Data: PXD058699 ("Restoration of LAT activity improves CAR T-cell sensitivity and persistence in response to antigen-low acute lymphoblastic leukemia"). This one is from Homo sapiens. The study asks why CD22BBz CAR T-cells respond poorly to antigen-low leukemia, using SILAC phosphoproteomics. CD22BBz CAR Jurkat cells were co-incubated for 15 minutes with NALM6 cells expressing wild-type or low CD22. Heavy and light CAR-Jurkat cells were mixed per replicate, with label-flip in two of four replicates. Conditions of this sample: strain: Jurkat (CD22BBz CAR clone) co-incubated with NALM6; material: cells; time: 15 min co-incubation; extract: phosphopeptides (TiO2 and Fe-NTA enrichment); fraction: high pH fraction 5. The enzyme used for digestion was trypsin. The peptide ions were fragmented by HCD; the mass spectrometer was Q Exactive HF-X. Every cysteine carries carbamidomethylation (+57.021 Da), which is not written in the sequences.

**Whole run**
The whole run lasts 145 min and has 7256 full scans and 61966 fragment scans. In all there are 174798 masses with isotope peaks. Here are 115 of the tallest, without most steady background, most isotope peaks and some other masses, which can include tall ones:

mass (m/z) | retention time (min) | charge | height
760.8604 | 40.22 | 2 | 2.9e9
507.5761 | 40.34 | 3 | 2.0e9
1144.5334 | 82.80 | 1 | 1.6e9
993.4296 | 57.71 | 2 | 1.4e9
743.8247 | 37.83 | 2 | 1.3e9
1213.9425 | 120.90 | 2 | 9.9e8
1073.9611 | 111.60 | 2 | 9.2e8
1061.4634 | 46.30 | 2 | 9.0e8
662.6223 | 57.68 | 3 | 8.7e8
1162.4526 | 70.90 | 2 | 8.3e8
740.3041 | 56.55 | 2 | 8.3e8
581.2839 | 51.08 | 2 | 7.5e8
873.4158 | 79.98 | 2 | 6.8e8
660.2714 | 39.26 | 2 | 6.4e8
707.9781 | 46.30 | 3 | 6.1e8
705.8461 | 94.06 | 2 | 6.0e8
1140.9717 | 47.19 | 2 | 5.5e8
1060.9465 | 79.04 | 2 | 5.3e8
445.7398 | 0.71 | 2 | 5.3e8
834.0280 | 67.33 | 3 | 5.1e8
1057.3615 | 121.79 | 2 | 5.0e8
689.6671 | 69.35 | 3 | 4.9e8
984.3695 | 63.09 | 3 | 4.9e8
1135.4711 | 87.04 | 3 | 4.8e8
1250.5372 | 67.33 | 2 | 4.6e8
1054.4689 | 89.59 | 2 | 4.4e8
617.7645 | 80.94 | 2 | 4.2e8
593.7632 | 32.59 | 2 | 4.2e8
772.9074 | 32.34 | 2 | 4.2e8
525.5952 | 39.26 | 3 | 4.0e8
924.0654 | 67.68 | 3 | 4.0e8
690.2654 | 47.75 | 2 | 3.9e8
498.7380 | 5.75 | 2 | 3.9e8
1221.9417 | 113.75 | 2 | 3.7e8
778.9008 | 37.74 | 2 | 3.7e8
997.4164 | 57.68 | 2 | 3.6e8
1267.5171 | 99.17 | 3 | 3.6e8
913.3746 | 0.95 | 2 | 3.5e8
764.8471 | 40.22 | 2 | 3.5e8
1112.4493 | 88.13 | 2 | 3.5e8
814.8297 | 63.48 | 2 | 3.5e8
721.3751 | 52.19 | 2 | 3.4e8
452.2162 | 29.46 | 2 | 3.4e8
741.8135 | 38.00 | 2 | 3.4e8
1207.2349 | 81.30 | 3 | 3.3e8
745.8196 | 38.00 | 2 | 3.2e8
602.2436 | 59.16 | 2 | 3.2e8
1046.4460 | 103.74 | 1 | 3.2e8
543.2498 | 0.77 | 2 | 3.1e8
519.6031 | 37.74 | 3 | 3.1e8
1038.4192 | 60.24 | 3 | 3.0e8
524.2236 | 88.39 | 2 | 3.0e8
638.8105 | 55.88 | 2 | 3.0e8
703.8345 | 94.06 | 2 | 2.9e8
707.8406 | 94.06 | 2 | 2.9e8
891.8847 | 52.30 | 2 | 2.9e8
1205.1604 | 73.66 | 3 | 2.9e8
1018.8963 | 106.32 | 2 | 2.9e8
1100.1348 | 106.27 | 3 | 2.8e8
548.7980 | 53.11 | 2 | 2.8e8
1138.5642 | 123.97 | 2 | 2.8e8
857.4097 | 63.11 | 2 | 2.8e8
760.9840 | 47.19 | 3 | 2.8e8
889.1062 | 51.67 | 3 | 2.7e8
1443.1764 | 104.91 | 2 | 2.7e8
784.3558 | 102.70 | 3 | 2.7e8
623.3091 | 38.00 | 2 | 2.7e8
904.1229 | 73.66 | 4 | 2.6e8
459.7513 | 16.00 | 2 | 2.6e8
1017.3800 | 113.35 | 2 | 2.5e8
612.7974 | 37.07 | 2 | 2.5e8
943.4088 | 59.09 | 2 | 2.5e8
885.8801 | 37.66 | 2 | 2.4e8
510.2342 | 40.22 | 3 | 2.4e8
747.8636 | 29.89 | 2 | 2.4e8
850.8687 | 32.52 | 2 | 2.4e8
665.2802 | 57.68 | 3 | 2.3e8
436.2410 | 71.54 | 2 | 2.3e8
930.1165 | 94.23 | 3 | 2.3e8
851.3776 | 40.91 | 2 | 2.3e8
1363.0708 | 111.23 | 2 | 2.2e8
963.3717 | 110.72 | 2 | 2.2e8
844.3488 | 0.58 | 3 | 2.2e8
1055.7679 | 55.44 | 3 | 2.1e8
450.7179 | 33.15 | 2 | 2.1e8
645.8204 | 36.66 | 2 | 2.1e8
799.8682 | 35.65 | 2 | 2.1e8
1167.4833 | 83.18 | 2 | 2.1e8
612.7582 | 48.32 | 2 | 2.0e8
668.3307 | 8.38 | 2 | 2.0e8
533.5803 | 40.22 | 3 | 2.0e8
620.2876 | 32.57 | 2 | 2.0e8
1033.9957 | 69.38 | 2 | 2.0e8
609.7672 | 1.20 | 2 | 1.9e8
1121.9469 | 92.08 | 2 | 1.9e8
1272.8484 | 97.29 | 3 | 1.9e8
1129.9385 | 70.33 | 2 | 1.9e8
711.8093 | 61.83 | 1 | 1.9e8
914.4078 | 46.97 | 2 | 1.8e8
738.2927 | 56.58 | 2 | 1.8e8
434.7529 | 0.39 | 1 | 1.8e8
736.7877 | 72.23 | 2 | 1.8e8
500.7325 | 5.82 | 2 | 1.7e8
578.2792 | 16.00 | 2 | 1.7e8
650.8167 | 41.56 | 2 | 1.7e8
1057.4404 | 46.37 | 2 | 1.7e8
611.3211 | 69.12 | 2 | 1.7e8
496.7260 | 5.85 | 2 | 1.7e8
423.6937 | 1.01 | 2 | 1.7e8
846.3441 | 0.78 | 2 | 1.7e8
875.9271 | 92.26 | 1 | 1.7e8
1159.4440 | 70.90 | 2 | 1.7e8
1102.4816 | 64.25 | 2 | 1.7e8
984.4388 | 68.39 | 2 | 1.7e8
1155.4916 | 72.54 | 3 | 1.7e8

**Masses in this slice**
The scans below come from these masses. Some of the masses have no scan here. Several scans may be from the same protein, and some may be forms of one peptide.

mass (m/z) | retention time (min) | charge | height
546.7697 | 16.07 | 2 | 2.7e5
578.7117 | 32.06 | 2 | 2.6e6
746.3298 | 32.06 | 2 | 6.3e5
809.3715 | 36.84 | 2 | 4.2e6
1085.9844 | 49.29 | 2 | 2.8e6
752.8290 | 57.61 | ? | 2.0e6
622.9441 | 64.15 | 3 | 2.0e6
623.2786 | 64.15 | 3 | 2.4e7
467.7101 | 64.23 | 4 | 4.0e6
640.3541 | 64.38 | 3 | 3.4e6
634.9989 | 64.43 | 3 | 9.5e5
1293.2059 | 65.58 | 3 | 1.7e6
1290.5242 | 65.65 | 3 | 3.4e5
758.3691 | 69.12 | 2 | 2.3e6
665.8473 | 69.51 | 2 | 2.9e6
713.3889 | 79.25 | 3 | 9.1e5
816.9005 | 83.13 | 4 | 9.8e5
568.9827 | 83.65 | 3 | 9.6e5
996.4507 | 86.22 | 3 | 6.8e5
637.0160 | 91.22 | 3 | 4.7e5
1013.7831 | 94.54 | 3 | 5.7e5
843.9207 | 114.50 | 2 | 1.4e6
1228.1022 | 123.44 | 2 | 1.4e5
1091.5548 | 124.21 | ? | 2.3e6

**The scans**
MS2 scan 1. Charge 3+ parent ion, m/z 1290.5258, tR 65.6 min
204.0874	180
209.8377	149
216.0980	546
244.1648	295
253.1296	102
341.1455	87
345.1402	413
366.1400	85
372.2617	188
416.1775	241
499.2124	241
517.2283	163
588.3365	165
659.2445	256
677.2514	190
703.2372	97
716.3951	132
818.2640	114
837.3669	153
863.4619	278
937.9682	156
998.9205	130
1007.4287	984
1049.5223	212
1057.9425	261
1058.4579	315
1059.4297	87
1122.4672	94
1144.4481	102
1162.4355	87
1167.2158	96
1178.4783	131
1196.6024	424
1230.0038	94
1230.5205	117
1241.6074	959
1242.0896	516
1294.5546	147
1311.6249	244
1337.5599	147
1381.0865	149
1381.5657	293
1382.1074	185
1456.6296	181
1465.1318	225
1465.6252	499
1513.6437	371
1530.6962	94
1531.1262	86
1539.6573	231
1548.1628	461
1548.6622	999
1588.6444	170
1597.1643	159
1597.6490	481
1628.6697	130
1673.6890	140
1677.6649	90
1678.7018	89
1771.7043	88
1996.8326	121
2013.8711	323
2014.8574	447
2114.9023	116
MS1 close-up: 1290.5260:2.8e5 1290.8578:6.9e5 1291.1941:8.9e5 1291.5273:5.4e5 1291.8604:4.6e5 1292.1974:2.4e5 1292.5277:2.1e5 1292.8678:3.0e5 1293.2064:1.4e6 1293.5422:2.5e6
What each peak is: 216.0980 is b2, 244.1648 is y2, 341.1455 is int. PNE, 345.1402 is b3, 372.2617 is y3, 416.1775 is b4, 499.2124 is b5-H2O, 517.2283 is b5, 588.3365 is y5, 659.2445 is b6-H2O, 677.2514 is b6, 703.2372 is int. PNECSD, 716.3951 is y6, 837.3669 is y14 2+, 863.4619 is y7, 998.9205 is y17-NH3 2+, 1007.4287 is y17 2+, 1049.5223 is y9, 1057.9425 is y18 2+, 1122.4672 is y19 2+, 1196.6024 is y10, 1230.0038 is y21 2+, 1311.6249 is y11, 1337.5599 is y24 2+, 1381.0865 is y25 2+, 1456.6296 is y27-NH3 2+, 1465.1318 is y27 2+, 1465.6252 is y27 2+ isotope, 1548.1628 is y29-H3PO4 2+, 1548.6622 is y29-H3PO4 2+ isotope, 1588.6444 is y29-NH3 2+, 1597.1643 is y29 2+, 1673.6890 is y14, 1678.7018 is y31-H3PO4 2+, 1996.8326 is y17-NH3, 2013.8711 is y17, 2014.8574 is y17 isotope, 2114.9023 is y18
What it could be:
- SQEATCPS[Phospho]PASSGASQETPNECSDDFGEFQSEKPK: 98%
Source protein: Synergin gamma (SYNRG, Q9UMZ2)

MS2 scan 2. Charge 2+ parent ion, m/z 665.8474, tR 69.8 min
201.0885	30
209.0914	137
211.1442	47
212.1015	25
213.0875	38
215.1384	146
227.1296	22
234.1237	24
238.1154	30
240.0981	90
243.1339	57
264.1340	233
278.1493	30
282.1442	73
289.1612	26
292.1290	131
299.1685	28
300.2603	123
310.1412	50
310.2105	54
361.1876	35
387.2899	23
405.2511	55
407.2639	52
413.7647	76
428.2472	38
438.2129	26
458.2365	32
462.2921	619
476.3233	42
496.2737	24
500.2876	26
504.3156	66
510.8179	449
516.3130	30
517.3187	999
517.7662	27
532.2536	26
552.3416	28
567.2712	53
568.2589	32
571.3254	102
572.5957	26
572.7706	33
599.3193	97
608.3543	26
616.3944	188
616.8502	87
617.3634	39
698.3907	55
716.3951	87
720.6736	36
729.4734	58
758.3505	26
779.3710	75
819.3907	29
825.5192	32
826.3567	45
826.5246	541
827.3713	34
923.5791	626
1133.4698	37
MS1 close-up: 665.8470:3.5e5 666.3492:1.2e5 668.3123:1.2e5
What each peak is: 211.1442 is int. PL, 213.0875 is b2-H3PO4, 310.1412 is b3-H3PO4, 310.2105 is int. PLV, 405.2511 is y8-NH3 2+, 407.2639 is int. PPLV, 413.7647 is y8 2+, 462.2921 is y9 2+, 500.2876 is y5-NH3, 504.3156 is int. PPPLV, 510.8179 is y10 2+, 517.3187 is y5, 552.3416 is y11-H3PO4 2+, 616.3944 is y6, 716.3951 is b7-H3PO4, 729.4734 is y7, 826.5246 is y8, 923.5791 is y9
What it could be:
- ET[Phospho]PPPLVPPAAR[Label:13C(6)]: 99%
Source protein: Methylosome protein WDR77 (WDR77, Q9BQA1)

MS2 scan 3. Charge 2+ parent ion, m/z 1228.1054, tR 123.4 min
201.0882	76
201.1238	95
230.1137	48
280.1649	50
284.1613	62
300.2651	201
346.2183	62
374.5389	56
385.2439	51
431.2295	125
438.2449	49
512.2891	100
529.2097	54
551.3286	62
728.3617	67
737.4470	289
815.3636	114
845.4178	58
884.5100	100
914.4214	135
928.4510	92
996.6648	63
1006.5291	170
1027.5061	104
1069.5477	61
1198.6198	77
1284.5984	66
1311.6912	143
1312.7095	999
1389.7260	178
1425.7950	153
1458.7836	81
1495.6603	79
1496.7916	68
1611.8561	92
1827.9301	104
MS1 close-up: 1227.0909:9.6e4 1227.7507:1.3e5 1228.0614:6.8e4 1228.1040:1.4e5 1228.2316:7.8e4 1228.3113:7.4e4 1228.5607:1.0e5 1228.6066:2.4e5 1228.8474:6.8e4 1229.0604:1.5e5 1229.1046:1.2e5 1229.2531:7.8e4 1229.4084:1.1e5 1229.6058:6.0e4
What each peak is: 201.1238 is b2, 284.1613 is b3-H3PO4, 431.2295 is b4-H3PO4, 529.2097 is b4, 737.4470 is y7, 884.5100 is y8, 1198.6198 is y11-NH3, 1312.7095 is y12, 1425.7950 is y13, 1611.8561 is y15, 1827.9301 is y17
What it could be:
- VTT[Phospho]FVSEDALPETTFPALASFK[Label:2H(4)]: 75%
- VT[Phospho]TFVSEDALPETTFPALASFK[Label:2H(4)]: 15%
Source protein: Synergin gamma (SYNRG, Q9UMZ2)

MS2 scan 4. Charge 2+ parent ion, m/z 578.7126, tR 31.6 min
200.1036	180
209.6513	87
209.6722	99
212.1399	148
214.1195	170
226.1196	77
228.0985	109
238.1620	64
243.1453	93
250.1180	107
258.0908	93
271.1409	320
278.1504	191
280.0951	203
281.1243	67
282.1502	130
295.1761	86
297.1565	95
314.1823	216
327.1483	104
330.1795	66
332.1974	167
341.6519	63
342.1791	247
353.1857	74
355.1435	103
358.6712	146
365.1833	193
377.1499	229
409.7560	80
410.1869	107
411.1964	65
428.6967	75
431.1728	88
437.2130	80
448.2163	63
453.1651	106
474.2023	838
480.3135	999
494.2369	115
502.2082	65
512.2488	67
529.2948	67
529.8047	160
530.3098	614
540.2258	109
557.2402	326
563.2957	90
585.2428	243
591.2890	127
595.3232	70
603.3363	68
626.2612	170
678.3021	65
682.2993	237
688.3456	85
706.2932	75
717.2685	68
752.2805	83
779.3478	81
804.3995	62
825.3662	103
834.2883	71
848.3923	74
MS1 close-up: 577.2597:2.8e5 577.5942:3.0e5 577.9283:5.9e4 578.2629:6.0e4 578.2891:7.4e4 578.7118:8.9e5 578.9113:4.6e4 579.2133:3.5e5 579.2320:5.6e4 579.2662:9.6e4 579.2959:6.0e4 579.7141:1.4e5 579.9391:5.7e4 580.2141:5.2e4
What each peak is: 200.1036 is int. AAG, 214.1195 is b3, 243.1453 is a4, 271.1409 is b4, 280.0951 is y2, 314.1823 is a5, 342.1791 is b5, 355.1435 is int. PPC, 377.1499 is y3, 474.2023 is y4, 502.2082 is b6, 557.2402 is y5-H3PO4, 585.2428 is b7-H3PO4, 682.2993 is b8-H3PO4, 717.2685 is y6-H3PO4, 779.3478 is b9-H3PO4
What it could be:
- AAAGACT[Phospho]PPCT: 99%
Source protein: Isoform 2 of 28S rRNA (cytosine-C(5))-methyltransferase (NSUN5, Q96P11-2)

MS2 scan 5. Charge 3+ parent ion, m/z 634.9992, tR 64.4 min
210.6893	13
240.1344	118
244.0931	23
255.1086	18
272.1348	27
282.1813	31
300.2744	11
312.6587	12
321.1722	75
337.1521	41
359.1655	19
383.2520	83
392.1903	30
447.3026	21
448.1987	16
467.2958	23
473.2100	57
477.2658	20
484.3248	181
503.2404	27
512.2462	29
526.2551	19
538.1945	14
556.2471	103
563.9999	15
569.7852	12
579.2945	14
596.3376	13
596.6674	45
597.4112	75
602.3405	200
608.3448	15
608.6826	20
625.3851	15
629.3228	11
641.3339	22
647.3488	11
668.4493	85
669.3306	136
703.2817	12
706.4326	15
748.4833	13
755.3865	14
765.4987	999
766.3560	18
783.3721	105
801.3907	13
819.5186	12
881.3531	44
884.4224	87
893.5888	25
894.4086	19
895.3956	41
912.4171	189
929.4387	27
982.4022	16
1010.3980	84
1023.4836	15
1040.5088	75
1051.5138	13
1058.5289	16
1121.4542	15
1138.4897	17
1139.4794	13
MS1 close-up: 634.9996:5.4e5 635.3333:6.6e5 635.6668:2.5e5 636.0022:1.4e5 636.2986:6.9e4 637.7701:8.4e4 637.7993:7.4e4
What each peak is: 244.0931 is int. NE, 255.1086 is b2-NH3, 272.1348 is b2, 282.1813 is int. PAL, 359.1655 is b3, 383.2520 is y7 2+, 392.1903 is b7-H3PO4 2+, 447.3026 is y8 2+, 467.2958 is y4-NH3, 473.2100 is b4, 484.3248 is y4, 538.1945 is int. T[Phospho]LNE, 556.2471 is b5-H3PO4, 597.4112 is y5, 602.3405 is p-H3PO4 3+, 625.3851 is y11 2+, 629.3228 is p-NH3 3+, 668.4493 is y6, 669.3306 is b6-H3PO4, 748.4833 is y7-NH3, 765.4987 is y7, 783.3721 is b7-H3PO4, 881.3531 is b7, 893.5888 is y8, 912.4171 is b8-H3PO4, 982.4022 is a8, 1010.3980 is b8, 1040.5088 is b9-H3PO4, 1121.4542 is b9-NH3, 1138.4897 is b9
What it could be:
- DRSNT[Phospho]LNEKPALPVIR: 95%
Source protein: Synergin gamma (SYNRG, Q9UMZ2)

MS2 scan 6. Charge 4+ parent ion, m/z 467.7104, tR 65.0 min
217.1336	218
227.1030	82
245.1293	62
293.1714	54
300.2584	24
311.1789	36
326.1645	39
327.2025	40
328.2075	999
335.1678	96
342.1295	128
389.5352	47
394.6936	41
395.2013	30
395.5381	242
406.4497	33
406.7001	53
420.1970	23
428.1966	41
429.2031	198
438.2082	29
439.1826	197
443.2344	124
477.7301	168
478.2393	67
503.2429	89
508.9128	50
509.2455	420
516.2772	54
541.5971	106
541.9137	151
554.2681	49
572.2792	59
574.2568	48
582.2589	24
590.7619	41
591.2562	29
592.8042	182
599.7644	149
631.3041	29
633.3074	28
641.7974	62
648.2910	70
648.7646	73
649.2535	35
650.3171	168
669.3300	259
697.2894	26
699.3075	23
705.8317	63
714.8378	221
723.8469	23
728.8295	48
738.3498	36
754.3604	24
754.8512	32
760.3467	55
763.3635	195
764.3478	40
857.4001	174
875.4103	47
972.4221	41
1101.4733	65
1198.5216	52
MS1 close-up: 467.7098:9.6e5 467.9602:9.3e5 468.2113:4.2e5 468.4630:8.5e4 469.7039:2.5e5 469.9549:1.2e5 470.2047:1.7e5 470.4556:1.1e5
What each peak is: -
What it could be: unknown

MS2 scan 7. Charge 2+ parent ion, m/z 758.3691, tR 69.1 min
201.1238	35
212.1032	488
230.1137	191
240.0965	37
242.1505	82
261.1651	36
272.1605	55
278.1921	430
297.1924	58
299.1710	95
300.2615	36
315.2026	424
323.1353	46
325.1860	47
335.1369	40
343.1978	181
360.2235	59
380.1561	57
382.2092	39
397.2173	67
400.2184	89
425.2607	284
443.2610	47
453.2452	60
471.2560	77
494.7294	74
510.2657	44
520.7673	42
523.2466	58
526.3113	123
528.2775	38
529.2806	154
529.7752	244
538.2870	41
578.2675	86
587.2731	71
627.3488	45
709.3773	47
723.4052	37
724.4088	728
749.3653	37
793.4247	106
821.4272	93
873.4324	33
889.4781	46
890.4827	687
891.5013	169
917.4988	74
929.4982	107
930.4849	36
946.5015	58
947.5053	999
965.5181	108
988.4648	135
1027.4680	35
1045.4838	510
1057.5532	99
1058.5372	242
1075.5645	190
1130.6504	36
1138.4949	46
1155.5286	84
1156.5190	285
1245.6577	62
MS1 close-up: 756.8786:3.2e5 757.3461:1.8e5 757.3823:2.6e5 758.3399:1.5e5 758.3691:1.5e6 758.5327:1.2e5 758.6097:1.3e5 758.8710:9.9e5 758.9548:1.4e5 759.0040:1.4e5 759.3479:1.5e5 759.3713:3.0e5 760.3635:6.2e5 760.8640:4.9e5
What each peak is: 212.1032 is b3-H2O, 230.1137 is b3, 242.1505 is int. LQ, 261.1651 is y2-NH3, 272.1605 is int. TGL, 278.1921 is y2, 299.1710 is int. GLQ, 315.2026 is a4, 325.1860 is b4-H2O, 343.1978 is b4, 397.2173 is y7-H3PO4 2+, 400.2184 is int. TGLQ, 425.2607 is y3, 443.2610 is a5, 453.2452 is b5-H2O, 471.2560 is b5, 494.7294 is y8 2+, 510.2657 is b6-H2O, 523.2466 is y9 2+, 526.3113 is y4, 528.2775 is b6, 538.2870 is y10-H3PO4 2+, 578.2675 is y10-H2O 2+, 587.2731 is y10 2+, 709.3773 is p-H3PO4 2+, 724.4088 is y6, 749.3653 is p-H2O 2+, 793.4247 is y7-H3PO4, 890.4827 is y8-H3PO4, 947.5053 is y9-H3PO4, 988.4648 is y8, 1027.4680 is y9-H2O, 1045.4838 is y9, 1075.5645 is y10-H3PO4, 1155.5286 is y10-H2O, 1156.5190 is y10-NH3, 1245.6577 is y12-H3PO4
What it could be:
- ATGLQGPS[Phospho]PTTFPR[Label:13C(6)]: 99%
Source protein: Decreased expression in renal and prostate cancer protein (DERPC, P0CG12)

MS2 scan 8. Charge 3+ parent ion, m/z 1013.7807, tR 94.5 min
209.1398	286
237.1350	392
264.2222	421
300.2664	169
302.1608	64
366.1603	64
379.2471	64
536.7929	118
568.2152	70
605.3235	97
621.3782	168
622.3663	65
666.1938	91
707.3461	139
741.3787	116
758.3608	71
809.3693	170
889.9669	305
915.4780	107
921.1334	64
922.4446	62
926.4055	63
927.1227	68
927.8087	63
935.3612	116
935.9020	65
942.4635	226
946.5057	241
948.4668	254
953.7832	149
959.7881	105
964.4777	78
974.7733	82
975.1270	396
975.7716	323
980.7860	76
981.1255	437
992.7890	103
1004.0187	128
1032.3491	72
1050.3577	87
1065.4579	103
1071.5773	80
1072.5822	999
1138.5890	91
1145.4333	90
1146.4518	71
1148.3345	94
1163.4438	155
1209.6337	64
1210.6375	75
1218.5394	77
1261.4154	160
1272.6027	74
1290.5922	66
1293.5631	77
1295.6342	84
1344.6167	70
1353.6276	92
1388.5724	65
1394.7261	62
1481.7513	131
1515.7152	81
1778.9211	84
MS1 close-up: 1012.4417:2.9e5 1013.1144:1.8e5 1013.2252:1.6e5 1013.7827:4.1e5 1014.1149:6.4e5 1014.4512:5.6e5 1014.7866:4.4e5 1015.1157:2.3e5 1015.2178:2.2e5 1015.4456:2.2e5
What each peak is: 209.1398 is a2, 237.1350 is b2, 264.2222 is y2, 366.1603 is b3-H2O, 379.2471 is y3, 536.7929 is y10 2+, 568.2152 is b5-H3PO4, 605.3235 is y11 2+, 621.3782 is y5, 666.1938 is b5, 741.3787 is y14 2+, 889.9669 is y17 2+, 946.5057 is y18 2+, 981.1255 is p-H3PO4 3+, 1004.0187 is y19 2+, 1050.3577 is b9-H3PO4, 1072.5822 is y10, 1138.5890 is y22-H3PO4 2+, 1148.3345 is b9, 1163.4438 is b10-H3PO4, 1209.6337 is y11, 1210.6375 is y11 isotope, 1261.4154 is b10, 1388.5724 is b25 2+, 1394.7261 is y13, 1481.7513 is y14, 1778.9211 is y17
What it could be:
- HVM[Oxidation]S[Phospho]DS[Phospho]SLDLPTVSGQHPPAADIEDLK[Label:2H(4)]: 55%
- HVM[Oxidation]S[Phospho]DSS[Phospho]LDLPTVSGQHPPAADIEDLK[Label:2H(4)]: 35%
Source protein: Synergin gamma (SYNRG, Q9UMZ2)

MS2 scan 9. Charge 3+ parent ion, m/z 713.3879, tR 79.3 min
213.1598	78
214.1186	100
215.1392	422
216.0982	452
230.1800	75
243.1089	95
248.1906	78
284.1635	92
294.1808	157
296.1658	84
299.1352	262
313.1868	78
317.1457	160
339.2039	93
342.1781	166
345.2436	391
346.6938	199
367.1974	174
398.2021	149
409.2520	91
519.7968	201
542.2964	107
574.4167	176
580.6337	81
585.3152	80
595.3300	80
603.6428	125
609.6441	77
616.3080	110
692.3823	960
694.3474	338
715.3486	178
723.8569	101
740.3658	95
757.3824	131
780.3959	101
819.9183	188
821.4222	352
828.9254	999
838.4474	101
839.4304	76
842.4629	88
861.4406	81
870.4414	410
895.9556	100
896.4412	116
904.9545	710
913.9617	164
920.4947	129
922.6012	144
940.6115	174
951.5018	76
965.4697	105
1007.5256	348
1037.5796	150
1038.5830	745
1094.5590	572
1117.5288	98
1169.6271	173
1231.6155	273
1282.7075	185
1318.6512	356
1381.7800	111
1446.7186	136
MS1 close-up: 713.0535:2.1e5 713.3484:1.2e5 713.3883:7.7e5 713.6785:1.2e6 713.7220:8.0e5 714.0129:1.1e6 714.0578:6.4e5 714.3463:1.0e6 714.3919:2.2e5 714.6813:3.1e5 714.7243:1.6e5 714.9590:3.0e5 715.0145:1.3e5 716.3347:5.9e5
What each peak is: 216.0982 is b2, 230.1800 is y2-H2O, 248.1906 is y2, 299.1352 is b3-H2O, 313.1868 is int. NVV, 317.1457 is b3, 342.1781 is int. VQN, 345.2436 is y3, 398.2021 is b4-H2O, 519.7968 is y9 2+, 574.4167 is y5, 585.3152 is y10 2+, 694.3474 is int. PVST[Phospho]PK[Label:2H(4)], 757.3824 is b7, 838.4474 is b8-H2O, 839.4304 is b8-NH3, 842.4629 is y7, 940.6115 is y9-H3PO4, 1038.5830 is y9, 1169.6271 is y10, 1282.7075 is y11, 1381.7800 is y12
What it could be:
- SQTVQNVVLMPVST[Phospho]PK[Label:2H(4)]PPK[Label:2H(4)]: 60%
- SQTVQNVVLMPVS[Phospho]TPK[Label:2H(4)]PPK[Label:2H(4)]: 40%
Source protein: Glucocorticoid modulatory element-binding protein 1 (GMEB1, Q9Y692)

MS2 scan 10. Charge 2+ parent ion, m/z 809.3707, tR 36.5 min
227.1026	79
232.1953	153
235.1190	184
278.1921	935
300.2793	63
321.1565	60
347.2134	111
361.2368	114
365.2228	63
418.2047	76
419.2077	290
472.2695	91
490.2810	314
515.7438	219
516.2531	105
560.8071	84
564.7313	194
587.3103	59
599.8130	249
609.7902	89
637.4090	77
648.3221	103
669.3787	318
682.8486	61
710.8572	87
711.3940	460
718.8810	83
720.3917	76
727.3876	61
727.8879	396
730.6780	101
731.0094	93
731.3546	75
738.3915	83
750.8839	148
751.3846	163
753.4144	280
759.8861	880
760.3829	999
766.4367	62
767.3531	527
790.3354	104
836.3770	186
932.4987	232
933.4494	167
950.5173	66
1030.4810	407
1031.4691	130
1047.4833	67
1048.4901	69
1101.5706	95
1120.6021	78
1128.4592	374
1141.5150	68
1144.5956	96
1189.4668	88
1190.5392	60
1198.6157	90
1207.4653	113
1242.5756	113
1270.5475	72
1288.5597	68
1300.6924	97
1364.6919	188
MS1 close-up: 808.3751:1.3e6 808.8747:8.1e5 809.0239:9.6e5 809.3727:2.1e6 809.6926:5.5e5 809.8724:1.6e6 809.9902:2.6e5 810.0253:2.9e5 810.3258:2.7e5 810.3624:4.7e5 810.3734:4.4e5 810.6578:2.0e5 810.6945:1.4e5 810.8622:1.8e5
What each peak is: 227.1026 is int. EP, 232.1953 is b2, 278.1921 is y2, 347.2134 is y3-H3PO4, 361.2368 is b3, 472.2695 is b4-H2O, 490.2810 is b4, 515.7438 is y9-H3PO4 2+, 564.7313 is y9 2+, 669.3787 is y6-H3PO4, 753.4144 is b7-H3PO4, 760.3829 is p-H3PO4 2+, 767.3531 is y6, 836.3770 is y7-H3PO4, 1030.4810 is y9-H3PO4, 1128.4592 is y9, 1242.5756 is b11-H3PO4, 1288.5597 is y11-H3PO4
What it could be:
- VK[Label:2H(4)]EEPPS[Phospho]PPQS[Phospho]PR[Label:13C(6)]: 99%
Source protein: Heat shock factor protein 1 (HSF1, Q00613)

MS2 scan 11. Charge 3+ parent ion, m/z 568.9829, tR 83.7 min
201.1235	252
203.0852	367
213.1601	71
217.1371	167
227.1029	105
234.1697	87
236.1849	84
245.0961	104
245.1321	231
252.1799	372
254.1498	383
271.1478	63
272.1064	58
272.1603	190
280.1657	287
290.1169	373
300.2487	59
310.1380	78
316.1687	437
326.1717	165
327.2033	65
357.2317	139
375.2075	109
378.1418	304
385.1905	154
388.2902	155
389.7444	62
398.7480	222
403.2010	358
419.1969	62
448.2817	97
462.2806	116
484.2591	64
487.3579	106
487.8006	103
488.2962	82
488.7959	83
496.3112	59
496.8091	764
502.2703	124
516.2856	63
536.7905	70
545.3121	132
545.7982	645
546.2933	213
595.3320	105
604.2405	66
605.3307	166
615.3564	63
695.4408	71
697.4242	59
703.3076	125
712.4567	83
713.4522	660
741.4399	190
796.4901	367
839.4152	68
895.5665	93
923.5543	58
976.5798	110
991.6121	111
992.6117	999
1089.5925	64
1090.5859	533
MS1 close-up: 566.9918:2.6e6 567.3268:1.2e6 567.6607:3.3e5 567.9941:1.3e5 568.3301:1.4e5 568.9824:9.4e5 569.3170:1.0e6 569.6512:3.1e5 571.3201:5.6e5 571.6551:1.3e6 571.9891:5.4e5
What each peak is: -
What it could be: unassigned

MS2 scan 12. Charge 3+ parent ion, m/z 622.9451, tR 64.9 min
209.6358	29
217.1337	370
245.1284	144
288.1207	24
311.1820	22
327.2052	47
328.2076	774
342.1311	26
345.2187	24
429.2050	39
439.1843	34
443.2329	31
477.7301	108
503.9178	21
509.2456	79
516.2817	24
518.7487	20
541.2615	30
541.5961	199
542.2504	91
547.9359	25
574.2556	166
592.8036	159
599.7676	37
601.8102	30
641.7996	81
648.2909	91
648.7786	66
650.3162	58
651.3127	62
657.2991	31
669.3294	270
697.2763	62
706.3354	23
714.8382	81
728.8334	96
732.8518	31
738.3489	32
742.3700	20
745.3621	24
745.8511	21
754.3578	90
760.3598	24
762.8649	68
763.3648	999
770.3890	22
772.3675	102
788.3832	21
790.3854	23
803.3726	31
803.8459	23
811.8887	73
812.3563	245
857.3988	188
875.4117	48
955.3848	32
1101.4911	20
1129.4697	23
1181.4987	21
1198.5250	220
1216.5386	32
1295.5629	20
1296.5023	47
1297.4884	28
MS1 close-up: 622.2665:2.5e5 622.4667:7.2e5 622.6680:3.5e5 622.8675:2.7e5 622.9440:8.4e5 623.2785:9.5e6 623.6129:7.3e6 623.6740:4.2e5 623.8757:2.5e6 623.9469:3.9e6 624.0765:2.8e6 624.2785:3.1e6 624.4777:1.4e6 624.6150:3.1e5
What each peak is: 541.2615 is b6, 599.7676 is y10 2+, 651.3127 is b8-H2O, 669.3294 is b8, 738.3489 is b9-H2O, 857.3988 is b10, 1101.4911 is b12, 1181.4987 is y10-NH3, 1198.5250 is b13, 1295.5629 is b14
What it could be:
- DPGGITAGSTDEPPMLT[Phospho]K: 75%
- DPGGITAGST[Phospho]DEPPMLTK: 10%
Source protein: B-cell CLL/lymphoma 7 protein family member C (BCL7C, Q8WUZ0)

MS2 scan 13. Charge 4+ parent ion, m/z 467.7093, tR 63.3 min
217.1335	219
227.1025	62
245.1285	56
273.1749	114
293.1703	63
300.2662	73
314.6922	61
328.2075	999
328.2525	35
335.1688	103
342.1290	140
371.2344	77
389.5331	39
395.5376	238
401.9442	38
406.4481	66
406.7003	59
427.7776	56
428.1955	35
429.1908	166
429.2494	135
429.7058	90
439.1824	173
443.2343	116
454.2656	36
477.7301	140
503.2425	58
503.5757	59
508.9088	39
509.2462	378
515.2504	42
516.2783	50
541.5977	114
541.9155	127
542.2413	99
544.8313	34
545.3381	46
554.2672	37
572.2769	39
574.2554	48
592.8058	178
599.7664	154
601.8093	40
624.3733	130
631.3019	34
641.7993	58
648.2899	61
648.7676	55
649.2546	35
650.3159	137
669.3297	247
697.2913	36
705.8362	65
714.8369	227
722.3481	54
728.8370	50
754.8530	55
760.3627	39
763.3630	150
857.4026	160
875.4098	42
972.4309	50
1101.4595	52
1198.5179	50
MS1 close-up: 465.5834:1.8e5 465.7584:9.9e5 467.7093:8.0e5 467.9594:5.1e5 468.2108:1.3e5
What each peak is: -
What it could be: unidentified

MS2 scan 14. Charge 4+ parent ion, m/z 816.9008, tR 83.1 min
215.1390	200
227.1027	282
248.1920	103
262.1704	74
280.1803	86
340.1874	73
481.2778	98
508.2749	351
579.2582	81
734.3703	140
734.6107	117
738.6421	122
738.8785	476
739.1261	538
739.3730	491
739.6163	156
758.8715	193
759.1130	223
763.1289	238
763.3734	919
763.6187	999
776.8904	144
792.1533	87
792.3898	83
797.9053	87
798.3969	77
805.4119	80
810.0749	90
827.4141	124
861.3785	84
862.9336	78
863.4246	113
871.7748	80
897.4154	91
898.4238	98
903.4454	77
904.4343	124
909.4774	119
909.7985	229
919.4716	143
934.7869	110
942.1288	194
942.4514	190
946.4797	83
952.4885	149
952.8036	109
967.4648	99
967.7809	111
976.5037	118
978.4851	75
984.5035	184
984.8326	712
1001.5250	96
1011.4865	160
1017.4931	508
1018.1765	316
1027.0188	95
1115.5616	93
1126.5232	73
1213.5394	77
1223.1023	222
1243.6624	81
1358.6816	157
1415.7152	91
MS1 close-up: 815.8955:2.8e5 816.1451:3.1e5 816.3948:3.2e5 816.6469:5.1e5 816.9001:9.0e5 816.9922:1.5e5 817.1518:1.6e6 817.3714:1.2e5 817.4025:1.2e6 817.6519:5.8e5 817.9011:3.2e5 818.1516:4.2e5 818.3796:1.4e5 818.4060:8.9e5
What each peak is: 215.1390 is b2, 262.1704 is y2-H2O, 280.1803 is y2, 508.2749 is y4, 763.3734 is y27 4+, 763.6187 is y27 4+ isotope, 797.9053 is y15-H3PO4 2+, 861.3785 is y7, 904.4343 is y24 3+, 942.1288 is y25 3+, 1017.4931 is y27 3+, 1115.5616 is y10-H3PO4, 1213.5394 is y10
What it could be:
- TIPELSVR[Label:13C(6)]PSELEDGHTALNTHSVS[Phospho]PMEK[Label:2H(4)]: 35%
- TIPELSVR[Label:13C(6)]PSELEDGHTALNTHS[Phospho]VSPMEK[Label:2H(4)]: 10%
Source protein: Protein RRP5 homolog (PDCD11, Q14690), if the peptide is right

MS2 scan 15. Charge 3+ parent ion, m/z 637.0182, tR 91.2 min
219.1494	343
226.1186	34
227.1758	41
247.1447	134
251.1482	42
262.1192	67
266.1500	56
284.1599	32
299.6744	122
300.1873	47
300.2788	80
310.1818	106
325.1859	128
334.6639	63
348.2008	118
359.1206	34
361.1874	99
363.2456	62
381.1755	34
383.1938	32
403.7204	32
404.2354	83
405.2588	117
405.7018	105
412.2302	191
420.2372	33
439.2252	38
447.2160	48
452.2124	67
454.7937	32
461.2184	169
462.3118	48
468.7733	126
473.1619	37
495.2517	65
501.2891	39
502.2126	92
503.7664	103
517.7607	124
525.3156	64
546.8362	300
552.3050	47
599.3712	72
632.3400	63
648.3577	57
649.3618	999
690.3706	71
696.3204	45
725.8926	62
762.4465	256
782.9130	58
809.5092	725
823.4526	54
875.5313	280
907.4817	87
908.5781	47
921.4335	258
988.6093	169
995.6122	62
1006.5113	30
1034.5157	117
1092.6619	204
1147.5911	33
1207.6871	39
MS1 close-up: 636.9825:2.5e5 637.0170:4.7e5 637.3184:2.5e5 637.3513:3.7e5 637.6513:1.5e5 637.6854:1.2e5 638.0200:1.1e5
What each peak is: 226.1186 is int. PQ, 227.1758 is int. IL, 251.1482 is b5-H3PO4 2+, 299.6744 is b6-H3PO4 2+, 310.1818 is y2, 325.1859 is y5 2+, 348.2008 is b7-H3PO4 2+, 404.2354 is b4-H3PO4, 412.2302 is b8-H3PO4 2+, 439.2252 is y3, 452.2124 is b8-H2O 2+, 461.2184 is b8 2+, 468.7733 is b9-H3PO4 2+, 501.2891 is b5-H3PO4, 502.2126 is b4, 517.7607 is b9 2+, 525.3156 is b10-H3PO4 2+, 552.3050 is y4, 632.3400 is y5-NH3, 649.3618 is y5, 696.3204 is b6, 762.4465 is y6, 823.4526 is b8-H3PO4, 875.5313 is y7, 921.4335 is b8, 988.6093 is y8, 1034.5157 is b9, 1147.5911 is b10
What it could be:
- GTR[Label:13C(6)]T[Phospho]PPPQILLPLEER[Label:13C(6)]: 75%
- GT[Phospho]R[Label:13C(6)]TPPPQILLPLEER[Label:13C(6)]: 25%
Source protein: Transcription elongation regulator 1-like protein (TCERG1L, Q5VWI1)

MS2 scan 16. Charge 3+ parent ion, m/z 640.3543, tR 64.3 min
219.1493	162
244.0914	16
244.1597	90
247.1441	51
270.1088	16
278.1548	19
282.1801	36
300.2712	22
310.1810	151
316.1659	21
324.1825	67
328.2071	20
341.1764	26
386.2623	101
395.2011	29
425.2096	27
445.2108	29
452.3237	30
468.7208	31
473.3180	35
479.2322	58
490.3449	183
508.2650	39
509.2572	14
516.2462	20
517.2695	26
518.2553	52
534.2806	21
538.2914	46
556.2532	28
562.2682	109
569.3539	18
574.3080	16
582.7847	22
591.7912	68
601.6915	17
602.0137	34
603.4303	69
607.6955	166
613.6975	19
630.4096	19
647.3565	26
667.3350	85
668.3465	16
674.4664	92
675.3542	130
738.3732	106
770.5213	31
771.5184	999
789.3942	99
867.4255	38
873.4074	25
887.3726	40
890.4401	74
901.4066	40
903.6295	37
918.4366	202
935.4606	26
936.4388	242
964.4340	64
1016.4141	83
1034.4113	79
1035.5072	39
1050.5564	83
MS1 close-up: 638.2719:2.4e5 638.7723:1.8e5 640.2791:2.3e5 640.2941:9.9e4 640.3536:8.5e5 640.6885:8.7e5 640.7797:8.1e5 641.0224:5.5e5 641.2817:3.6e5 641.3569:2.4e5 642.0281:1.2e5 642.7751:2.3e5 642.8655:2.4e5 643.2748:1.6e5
What each peak is: 244.0914 is int. NE, 278.1548 is b2, 282.1801 is int. PAL, 386.2623 is y7 2+, 395.2011 is b7-H3PO4 2+, 452.3237 is y8 2+, 473.3180 is y4-NH3, 479.2322 is b4, 490.3449 is y4, 562.2682 is b5-H3PO4, 574.3080 is b10-H3PO4 2+, 602.0137 is y15 3+, 603.4303 is y5, 607.6955 is p-H3PO4 3+, 630.4096 is y11 2+, 674.4664 is y6, 675.3542 is b6-H3PO4, 771.5184 is y7, 789.3942 is b7-H3PO4, 887.3726 is b7, 918.4366 is b8-H3PO4, 1016.4141 is b8, 1050.5564 is b9-H3PO4
What it could be:
- DR[Label:13C(6)]SNT[Phospho]LNEK[Label:2H(4)]PALPVIR[Label:13C(6)]: 85%
- DR[Label:13C(6)]S[Phospho]NTLNEK[Label:2H(4)]PALPVIR[Label:13C(6)]: 10%
Source protein: Synergin gamma (SYNRG, Q9UMZ2)

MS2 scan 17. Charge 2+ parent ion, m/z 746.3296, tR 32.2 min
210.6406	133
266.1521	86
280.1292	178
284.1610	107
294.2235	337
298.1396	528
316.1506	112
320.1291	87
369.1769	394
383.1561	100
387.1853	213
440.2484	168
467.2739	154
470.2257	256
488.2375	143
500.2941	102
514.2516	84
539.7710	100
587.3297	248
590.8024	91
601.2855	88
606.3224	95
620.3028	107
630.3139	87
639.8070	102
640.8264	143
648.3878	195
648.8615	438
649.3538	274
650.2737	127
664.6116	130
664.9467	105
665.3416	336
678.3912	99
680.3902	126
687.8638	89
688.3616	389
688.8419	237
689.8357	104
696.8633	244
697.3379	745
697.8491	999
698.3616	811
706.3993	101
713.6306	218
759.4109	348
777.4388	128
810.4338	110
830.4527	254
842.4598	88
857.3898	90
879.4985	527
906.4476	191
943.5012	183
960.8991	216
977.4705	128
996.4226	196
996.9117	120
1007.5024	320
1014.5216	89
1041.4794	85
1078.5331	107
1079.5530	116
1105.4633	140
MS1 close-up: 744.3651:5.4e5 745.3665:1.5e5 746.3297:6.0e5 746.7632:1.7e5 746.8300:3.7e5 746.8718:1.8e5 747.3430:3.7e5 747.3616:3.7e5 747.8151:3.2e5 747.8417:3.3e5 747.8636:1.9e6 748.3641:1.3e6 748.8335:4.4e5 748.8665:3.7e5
What each peak is: 298.1396 is b3-H2O, 316.1506 is b3, 320.1291 is int. ATM[Oxidation], 369.1769 is b4-H2O, 387.1853 is b4, 470.2257 is b5-H2O, 488.2375 is b5, 500.2941 is y5-H3PO4, 539.7710 is y11-H3PO4 2+, 587.3297 is y6-H3PO4, 640.8264 is y13-H3PO4 2+, 688.3616 is y7-H3PO4, 697.3379 is p-H3PO4 2+, 759.4109 is y8-H3PO4, 857.3898 is y8, 906.4476 is y9-H3PO4, 1007.5024 is y10-H3PO4, 1041.4794 is y10-CH4SO, 1078.5331 is y11-H3PO4, 1105.4633 is y10
What it could be:
- [Acetyl]-ATTATM[Oxidation]ATSGS[Phospho]ARK: 75%
- [Acetyl]-ATTATM[Oxidation]ATS[Phospho]GSARK: 20%
Source protein: Eukaryotic initiation factor 4A-III (EIF4A3, P38919)

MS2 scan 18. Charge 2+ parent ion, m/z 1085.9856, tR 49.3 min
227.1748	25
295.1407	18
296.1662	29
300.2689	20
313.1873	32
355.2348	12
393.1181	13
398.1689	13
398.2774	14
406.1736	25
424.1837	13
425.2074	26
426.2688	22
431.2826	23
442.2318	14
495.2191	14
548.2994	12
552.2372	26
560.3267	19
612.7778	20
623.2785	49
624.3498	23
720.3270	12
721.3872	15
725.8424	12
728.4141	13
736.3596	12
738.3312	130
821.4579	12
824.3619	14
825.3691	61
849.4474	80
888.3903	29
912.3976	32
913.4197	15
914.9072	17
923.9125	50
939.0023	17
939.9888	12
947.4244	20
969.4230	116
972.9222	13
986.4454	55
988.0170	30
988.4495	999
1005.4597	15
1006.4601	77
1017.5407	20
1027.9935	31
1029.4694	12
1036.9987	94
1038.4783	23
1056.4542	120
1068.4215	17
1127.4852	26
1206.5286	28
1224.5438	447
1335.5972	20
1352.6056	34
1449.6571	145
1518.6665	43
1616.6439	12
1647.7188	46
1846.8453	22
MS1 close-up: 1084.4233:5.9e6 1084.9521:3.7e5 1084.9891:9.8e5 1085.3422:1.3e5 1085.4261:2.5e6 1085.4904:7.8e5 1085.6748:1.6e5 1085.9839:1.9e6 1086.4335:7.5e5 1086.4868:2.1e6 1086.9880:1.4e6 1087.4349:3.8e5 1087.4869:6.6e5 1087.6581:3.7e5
What each peak is: 227.1748 is b2, 296.1662 is y2, 313.1873 is int. IAGA, 355.2348 is b4, 393.1181 is int. S[Phospho]PQ, 398.2774 is a5, 425.2074 is y3, 426.2688 is b5, 612.7778 is y12 2+, 623.2785 is y5-H2O, 720.3270 is y6-H2O, 721.3872 is b8-H3PO4, 738.3312 is y6, 824.3619 is y16-H3PO4 2+, 825.3691 is y7, 849.4474 is b9-H3PO4, 888.3903 is y18-H3PO4 2+, 912.3976 is y8, 923.9125 is y19-H3PO4 2+, 947.4244 is b9, 969.4230 is y9, 1017.5407 is b11-H3PO4, 1036.9987 is p-H3PO4 2+, 1056.4542 is y10, 1127.4852 is y11, 1206.5286 is y12-H2O, 1224.5438 is y12, 1352.6056 is y13, 1449.6571 is y14, 1518.6665 is y15-H3PO4, 1616.6439 is y15, 1647.7188 is y16-H3PO4
What it could be:
- LIAGAES[Phospho]PQPASGSSPSEEDR[Label:13C(6)]: 99%
Source protein: Protein kinase C epsilon type (PRKCE, Q02156)

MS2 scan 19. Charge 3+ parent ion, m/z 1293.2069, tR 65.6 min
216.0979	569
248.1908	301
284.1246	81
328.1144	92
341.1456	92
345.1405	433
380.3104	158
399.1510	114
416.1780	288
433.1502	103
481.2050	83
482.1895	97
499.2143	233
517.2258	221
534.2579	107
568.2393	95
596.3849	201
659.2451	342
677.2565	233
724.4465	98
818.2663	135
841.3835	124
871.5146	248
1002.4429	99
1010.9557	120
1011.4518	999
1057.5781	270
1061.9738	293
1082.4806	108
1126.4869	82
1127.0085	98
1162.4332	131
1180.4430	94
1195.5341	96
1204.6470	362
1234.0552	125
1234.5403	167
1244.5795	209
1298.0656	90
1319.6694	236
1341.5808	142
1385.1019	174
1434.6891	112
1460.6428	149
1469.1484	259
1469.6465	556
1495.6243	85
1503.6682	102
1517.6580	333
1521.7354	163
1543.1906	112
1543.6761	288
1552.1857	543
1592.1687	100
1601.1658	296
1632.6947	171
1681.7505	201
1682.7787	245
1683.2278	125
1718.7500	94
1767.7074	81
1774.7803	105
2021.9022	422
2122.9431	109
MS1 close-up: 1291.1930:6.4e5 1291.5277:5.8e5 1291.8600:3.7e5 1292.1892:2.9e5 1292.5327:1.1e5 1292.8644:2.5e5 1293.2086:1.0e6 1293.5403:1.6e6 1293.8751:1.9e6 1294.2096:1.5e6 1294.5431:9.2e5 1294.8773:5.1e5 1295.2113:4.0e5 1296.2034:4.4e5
Against scan 1, this peptide measures about 8.04 Da heavier. Recurring here: scan 1's b2, b3, b4, b5 and b6. Shifted by that mass: that scan's y3 to 380.3104, y5 to 596.3849, y6 to 724.4465, y7 to 871.5146, y9 to 1057.5781.
What each peak is: 216.0979 is b2, 248.1908 is y2, 328.1144 is b3-NH3, 341.1456 is int. PNE, 345.1405 is b3, 380.3104 is y3, 399.1510 is b4-NH3, 416.1780 is b4, 433.1502 is int. PS[Phospho]PA, 481.2050 is int. FGEF, 499.2143 is b5-H2O, 517.2258 is b5, 596.3849 is y5, 659.2451 is b6-H2O, 677.2565 is b6, 724.4465 is y6, 841.3835 is y14 2+, 871.5146 is y7, 1002.4429 is y17-H2O 2+, 1011.4518 is y17 2+, 1057.5781 is y9, 1061.9738 is y18 2+, 1126.4869 is y19 2+, 1204.6470 is y10, 1234.0552 is y21 2+, 1298.0656 is y23 2+, 1319.6694 is y11, 1341.5808 is y24 2+, 1385.1019 is y25 2+, 1434.6891 is y12, 1460.6428 is y27-NH3 2+, 1469.1484 is y27 2+, 1469.6465 is y27 2+ isotope, 1503.6682 is y28-H3PO4 2+, 1521.7354 is y13, 1552.1857 is y29-H3PO4 2+, 1592.1687 is y29-H2O 2+, 1601.1658 is y29 2+, 1681.7505 is y14, 2021.9022 is y17, 2122.9431 is y18
What it could be:
- SQEATCPS[Phospho]PASSGASQETPNECSDDFGEFQSEK[Label:2H(4)]PK[Label:2H(4)]: 99%
Source protein: Synergin gamma (SYNRG, Q9UMZ2)

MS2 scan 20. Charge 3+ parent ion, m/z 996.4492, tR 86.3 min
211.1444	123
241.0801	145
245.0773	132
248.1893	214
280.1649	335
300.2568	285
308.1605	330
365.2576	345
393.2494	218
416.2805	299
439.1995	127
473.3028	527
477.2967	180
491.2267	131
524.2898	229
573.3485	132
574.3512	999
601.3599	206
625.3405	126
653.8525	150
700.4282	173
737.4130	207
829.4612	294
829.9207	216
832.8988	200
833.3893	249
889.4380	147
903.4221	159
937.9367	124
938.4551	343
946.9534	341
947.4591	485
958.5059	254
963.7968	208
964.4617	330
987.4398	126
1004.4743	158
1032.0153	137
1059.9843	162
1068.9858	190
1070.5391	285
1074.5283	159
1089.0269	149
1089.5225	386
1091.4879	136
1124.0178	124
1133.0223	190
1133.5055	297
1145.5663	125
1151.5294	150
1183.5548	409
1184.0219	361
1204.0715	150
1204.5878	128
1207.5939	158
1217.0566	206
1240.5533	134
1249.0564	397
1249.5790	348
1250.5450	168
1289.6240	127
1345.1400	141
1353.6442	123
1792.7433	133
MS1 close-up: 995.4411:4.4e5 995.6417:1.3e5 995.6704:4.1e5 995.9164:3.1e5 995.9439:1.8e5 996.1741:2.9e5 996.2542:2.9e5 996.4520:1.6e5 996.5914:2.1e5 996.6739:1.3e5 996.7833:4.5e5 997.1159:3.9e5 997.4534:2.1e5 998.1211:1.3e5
What each peak is: 211.1444 is int. PI, 280.1649 is b3-H3PO4, 393.2494 is b4-H3PO4, 477.2967 is y5, 491.2267 is b4, 524.2898 is b5-H3PO4, 574.3512 is y6, 625.3405 is b6-H3PO4, 653.8525 is y12 2+, 737.4130 is y7, 832.8988 is y16 2+, 889.4380 is y17 2+, 937.9367 is y18-H2O 2+, 938.4551 is y18-NH3 2+, 946.9534 is y18 2+, 947.4591 is y18 2+ isotope, 963.7968 is p-H3PO4 3+, 1004.4743 is y19 2+, 1059.9843 is y20-NH3 2+, 1070.5391 is y10, 1124.0178 is y21-H2O 2+, 1133.0223 is y21 2+, 1183.5548 is y22 2+, 1207.5939 is y11, 1217.0566 is y23-CH4SO 2+, 1240.5533 is y23-NH3 2+, 1249.0564 is y23 2+, 1289.6240 is y12-NH3, 1345.1400 is y25-H2O 2+
What it could be:
- LS[Phospho]PIMTEQDDLGEGDVHSM[Oxidation]VYPPSAAK[Label:2H(4)]: 99%
Source protein: Forkhead box protein O1 (FOXO1, Q12778)

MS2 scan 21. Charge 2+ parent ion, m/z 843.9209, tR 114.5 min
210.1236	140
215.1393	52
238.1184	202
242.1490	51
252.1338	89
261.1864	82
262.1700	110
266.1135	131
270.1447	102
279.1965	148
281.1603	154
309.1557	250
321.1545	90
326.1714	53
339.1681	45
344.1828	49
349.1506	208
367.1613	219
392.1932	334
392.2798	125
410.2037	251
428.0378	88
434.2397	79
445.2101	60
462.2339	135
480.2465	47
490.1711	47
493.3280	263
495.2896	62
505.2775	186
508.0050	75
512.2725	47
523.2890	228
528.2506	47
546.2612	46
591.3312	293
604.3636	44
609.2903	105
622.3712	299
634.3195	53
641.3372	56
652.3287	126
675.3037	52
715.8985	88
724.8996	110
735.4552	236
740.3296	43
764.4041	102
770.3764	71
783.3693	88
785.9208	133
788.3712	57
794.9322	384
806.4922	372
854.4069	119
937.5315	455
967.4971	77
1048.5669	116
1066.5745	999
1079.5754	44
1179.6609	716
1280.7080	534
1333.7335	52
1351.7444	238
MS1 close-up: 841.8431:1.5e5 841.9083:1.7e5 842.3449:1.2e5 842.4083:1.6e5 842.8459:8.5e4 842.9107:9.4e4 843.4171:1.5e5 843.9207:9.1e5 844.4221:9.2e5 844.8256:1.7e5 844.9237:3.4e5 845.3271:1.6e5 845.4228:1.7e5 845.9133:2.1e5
What each peak is: 215.1393 is int. TI, 238.1184 is b3-H3PO4, 242.1490 is int. LQ, 252.1338 is int. PAT-H2O, 261.1864 is y2-H2O, 262.1700 is y2-NH3, 270.1447 is int. PAT, 279.1965 is y2, 309.1557 is b4-H3PO4, 326.1714 is int. TIE-H2O, 344.1828 is int. TIE, 392.2798 is y3, 410.2037 is b5-H3PO4, 445.2101 is int. IEMA, 490.1711 is b5-H2O, 493.3280 is y4, 512.2725 is int. PATIE, 523.2890 is b6-H3PO4, 604.3636 is y5-H2O, 622.3712 is y5, 652.3287 is b7-H3PO4, 715.8985 is y13-H2O 2+, 724.8996 is y13 2+, 735.4552 is y6, 783.3693 is b8-H3PO4, 794.9322 is p-H3PO4 2+, 806.4922 is y7, 854.4069 is b9-H3PO4, 937.5315 is y8, 967.4971 is b10-H3PO4, 1048.5669 is y9-H2O, 1066.5745 is y9, 1179.6609 is y10, 1280.7080 is y11, 1333.7335 is y12-H2O, 1351.7444 is y12
What it could be:
- AS[Phospho]PATIEMAIETLQK[Label:2H(4)]: 99%
Source protein: Transcription factor RFX3 (RFX3, P48380)

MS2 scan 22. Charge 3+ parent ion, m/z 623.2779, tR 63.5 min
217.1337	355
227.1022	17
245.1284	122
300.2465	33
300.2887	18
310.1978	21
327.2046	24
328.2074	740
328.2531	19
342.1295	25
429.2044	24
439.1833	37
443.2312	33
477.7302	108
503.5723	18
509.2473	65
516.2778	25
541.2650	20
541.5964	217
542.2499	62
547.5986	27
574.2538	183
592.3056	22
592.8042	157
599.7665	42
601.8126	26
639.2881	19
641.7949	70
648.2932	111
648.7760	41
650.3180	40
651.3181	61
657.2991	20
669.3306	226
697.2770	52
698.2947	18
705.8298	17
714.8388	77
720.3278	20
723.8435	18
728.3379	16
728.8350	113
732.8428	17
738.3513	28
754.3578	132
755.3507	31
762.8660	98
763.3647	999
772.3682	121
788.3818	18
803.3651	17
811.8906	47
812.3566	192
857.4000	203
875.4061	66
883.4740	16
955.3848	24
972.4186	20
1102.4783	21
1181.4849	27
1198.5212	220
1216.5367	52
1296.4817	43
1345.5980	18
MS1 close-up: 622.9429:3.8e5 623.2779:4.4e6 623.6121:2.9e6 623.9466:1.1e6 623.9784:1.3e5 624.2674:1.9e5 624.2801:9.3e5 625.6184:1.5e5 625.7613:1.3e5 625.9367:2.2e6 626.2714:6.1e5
What each peak is: -
What it could be: unknown

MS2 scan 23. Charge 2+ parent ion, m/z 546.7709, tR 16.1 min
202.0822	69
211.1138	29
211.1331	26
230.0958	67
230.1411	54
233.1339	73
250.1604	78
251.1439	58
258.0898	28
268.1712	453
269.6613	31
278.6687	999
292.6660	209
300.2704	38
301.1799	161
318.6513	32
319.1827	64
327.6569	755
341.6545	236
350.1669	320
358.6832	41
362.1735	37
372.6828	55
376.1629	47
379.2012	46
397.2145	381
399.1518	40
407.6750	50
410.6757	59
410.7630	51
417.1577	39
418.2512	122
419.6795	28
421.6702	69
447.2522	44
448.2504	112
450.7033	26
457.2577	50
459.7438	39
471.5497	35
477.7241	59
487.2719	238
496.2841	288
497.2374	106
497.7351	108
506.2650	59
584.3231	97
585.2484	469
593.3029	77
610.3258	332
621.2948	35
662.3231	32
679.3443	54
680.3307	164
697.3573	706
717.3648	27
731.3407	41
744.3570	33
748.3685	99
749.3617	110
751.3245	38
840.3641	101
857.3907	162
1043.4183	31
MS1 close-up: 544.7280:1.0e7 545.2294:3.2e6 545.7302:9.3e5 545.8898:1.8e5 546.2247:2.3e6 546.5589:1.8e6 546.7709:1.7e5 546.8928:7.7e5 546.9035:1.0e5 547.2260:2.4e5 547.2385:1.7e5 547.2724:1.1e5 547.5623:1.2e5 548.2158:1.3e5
What each peak is: -
What it could be: none found

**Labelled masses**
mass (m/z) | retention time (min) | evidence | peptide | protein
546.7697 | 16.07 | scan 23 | unassigned | -
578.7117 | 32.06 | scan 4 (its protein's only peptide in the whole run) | AAAGACT[Phospho]PPCT | NSUN5 (rests on one peptide)
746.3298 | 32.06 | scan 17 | [Acetyl]-ATTATM[Oxidation]ATSGS[Phospho]ARK (site uncertain) | EIF4A3
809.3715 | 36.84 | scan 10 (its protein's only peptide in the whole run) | VK[Label:2H(4)]EEPPS[Phospho]PPQS[Phospho]PR[Label:13C(6)] | HSF1 (rests on one peptide)
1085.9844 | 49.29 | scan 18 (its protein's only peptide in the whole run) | LIAGAES[Phospho]PQPASGSSPSEEDR[Label:13C(6)] | PRKCE (rests on one peptide)
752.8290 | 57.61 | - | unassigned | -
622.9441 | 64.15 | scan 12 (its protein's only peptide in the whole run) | DPGGITAGSTDEPPMLT[Phospho]K (site uncertain) | BCL7C (rests on one peptide)
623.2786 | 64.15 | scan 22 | unassigned | -
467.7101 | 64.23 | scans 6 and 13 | unassigned | -
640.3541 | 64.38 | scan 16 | DR[Label:13C(6)]SNT[Phospho]LNEK[Label:2H(4)]PALPVIR[Label:13C(6)] (site uncertain) | SYNRG
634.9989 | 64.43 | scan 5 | DRSNT[Phospho]LNEKPALPVIR | SYNRG
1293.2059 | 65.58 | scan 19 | SQEATCPS[Phospho]PASSGASQETPNECSDDFGEFQSEK[Label:2H(4)]PK[Label:2H(4)] | SYNRG
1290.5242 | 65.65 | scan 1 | SQEATCPS[Phospho]PASSGASQETPNECSDDFGEFQSEKPK | SYNRG
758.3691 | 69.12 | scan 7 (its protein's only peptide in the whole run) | ATGLQGPS[Phospho]PTTFPR[Label:13C(6)] | DERPC (rests on one peptide)
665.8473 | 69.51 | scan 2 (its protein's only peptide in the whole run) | ET[Phospho]PPPLVPPAAR[Label:13C(6)] | WDR77 (rests on one peptide)
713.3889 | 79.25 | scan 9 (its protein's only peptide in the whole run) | SQTVQNVVLMPVST[Phospho]PK[Label:2H(4)]PPK[Label:2H(4)] (site uncertain) | GMEB1 (rests on one peptide)
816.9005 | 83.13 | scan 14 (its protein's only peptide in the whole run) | TIPELSVR[Label:13C(6)]PSELEDGHTALNTHSVS[Phospho]PMEK[Label:2H(4)] (only a guess) | PDCD11, if the peptide is right (rests on one peptide)
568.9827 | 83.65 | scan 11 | unassigned | -
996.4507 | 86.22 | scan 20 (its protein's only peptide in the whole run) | LS[Phospho]PIMTEQDDLGEGDVHSM[Oxidation]VYPPSAAK[Label:2H(4)] | FOXO1 (rests on one peptide)
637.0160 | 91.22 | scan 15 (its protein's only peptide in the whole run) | GTR[Label:13C(6)]T[Phospho]PPPQILLPLEER[Label:13C(6)] (site uncertain) | TCERG1L (rests on one peptide)
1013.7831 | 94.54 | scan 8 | HVM[Oxidation]S[Phospho]DS[Phospho]SLDLPTVSGQHPPAADIEDLK[Label:2H(4)] (site uncertain) | SYNRG
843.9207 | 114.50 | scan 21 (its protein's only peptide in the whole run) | AS[Phospho]PATIEMAIETLQK[Label:2H(4)] | RFX3 (rests on one peptide)
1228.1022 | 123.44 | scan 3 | VTT[Phospho]FVSEDALPETTFPALASFK[Label:2H(4)] (site uncertain) | SYNRG
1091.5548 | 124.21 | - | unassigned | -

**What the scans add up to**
- Scans 1, 3, 5, 8, 16 and 19: 4 peptides of Synergin gamma (SYNRG, Q9UMZ2). These scans cover residues 849-875, 947-968, 999-1033 and 1096-1111 of its 1314 residues.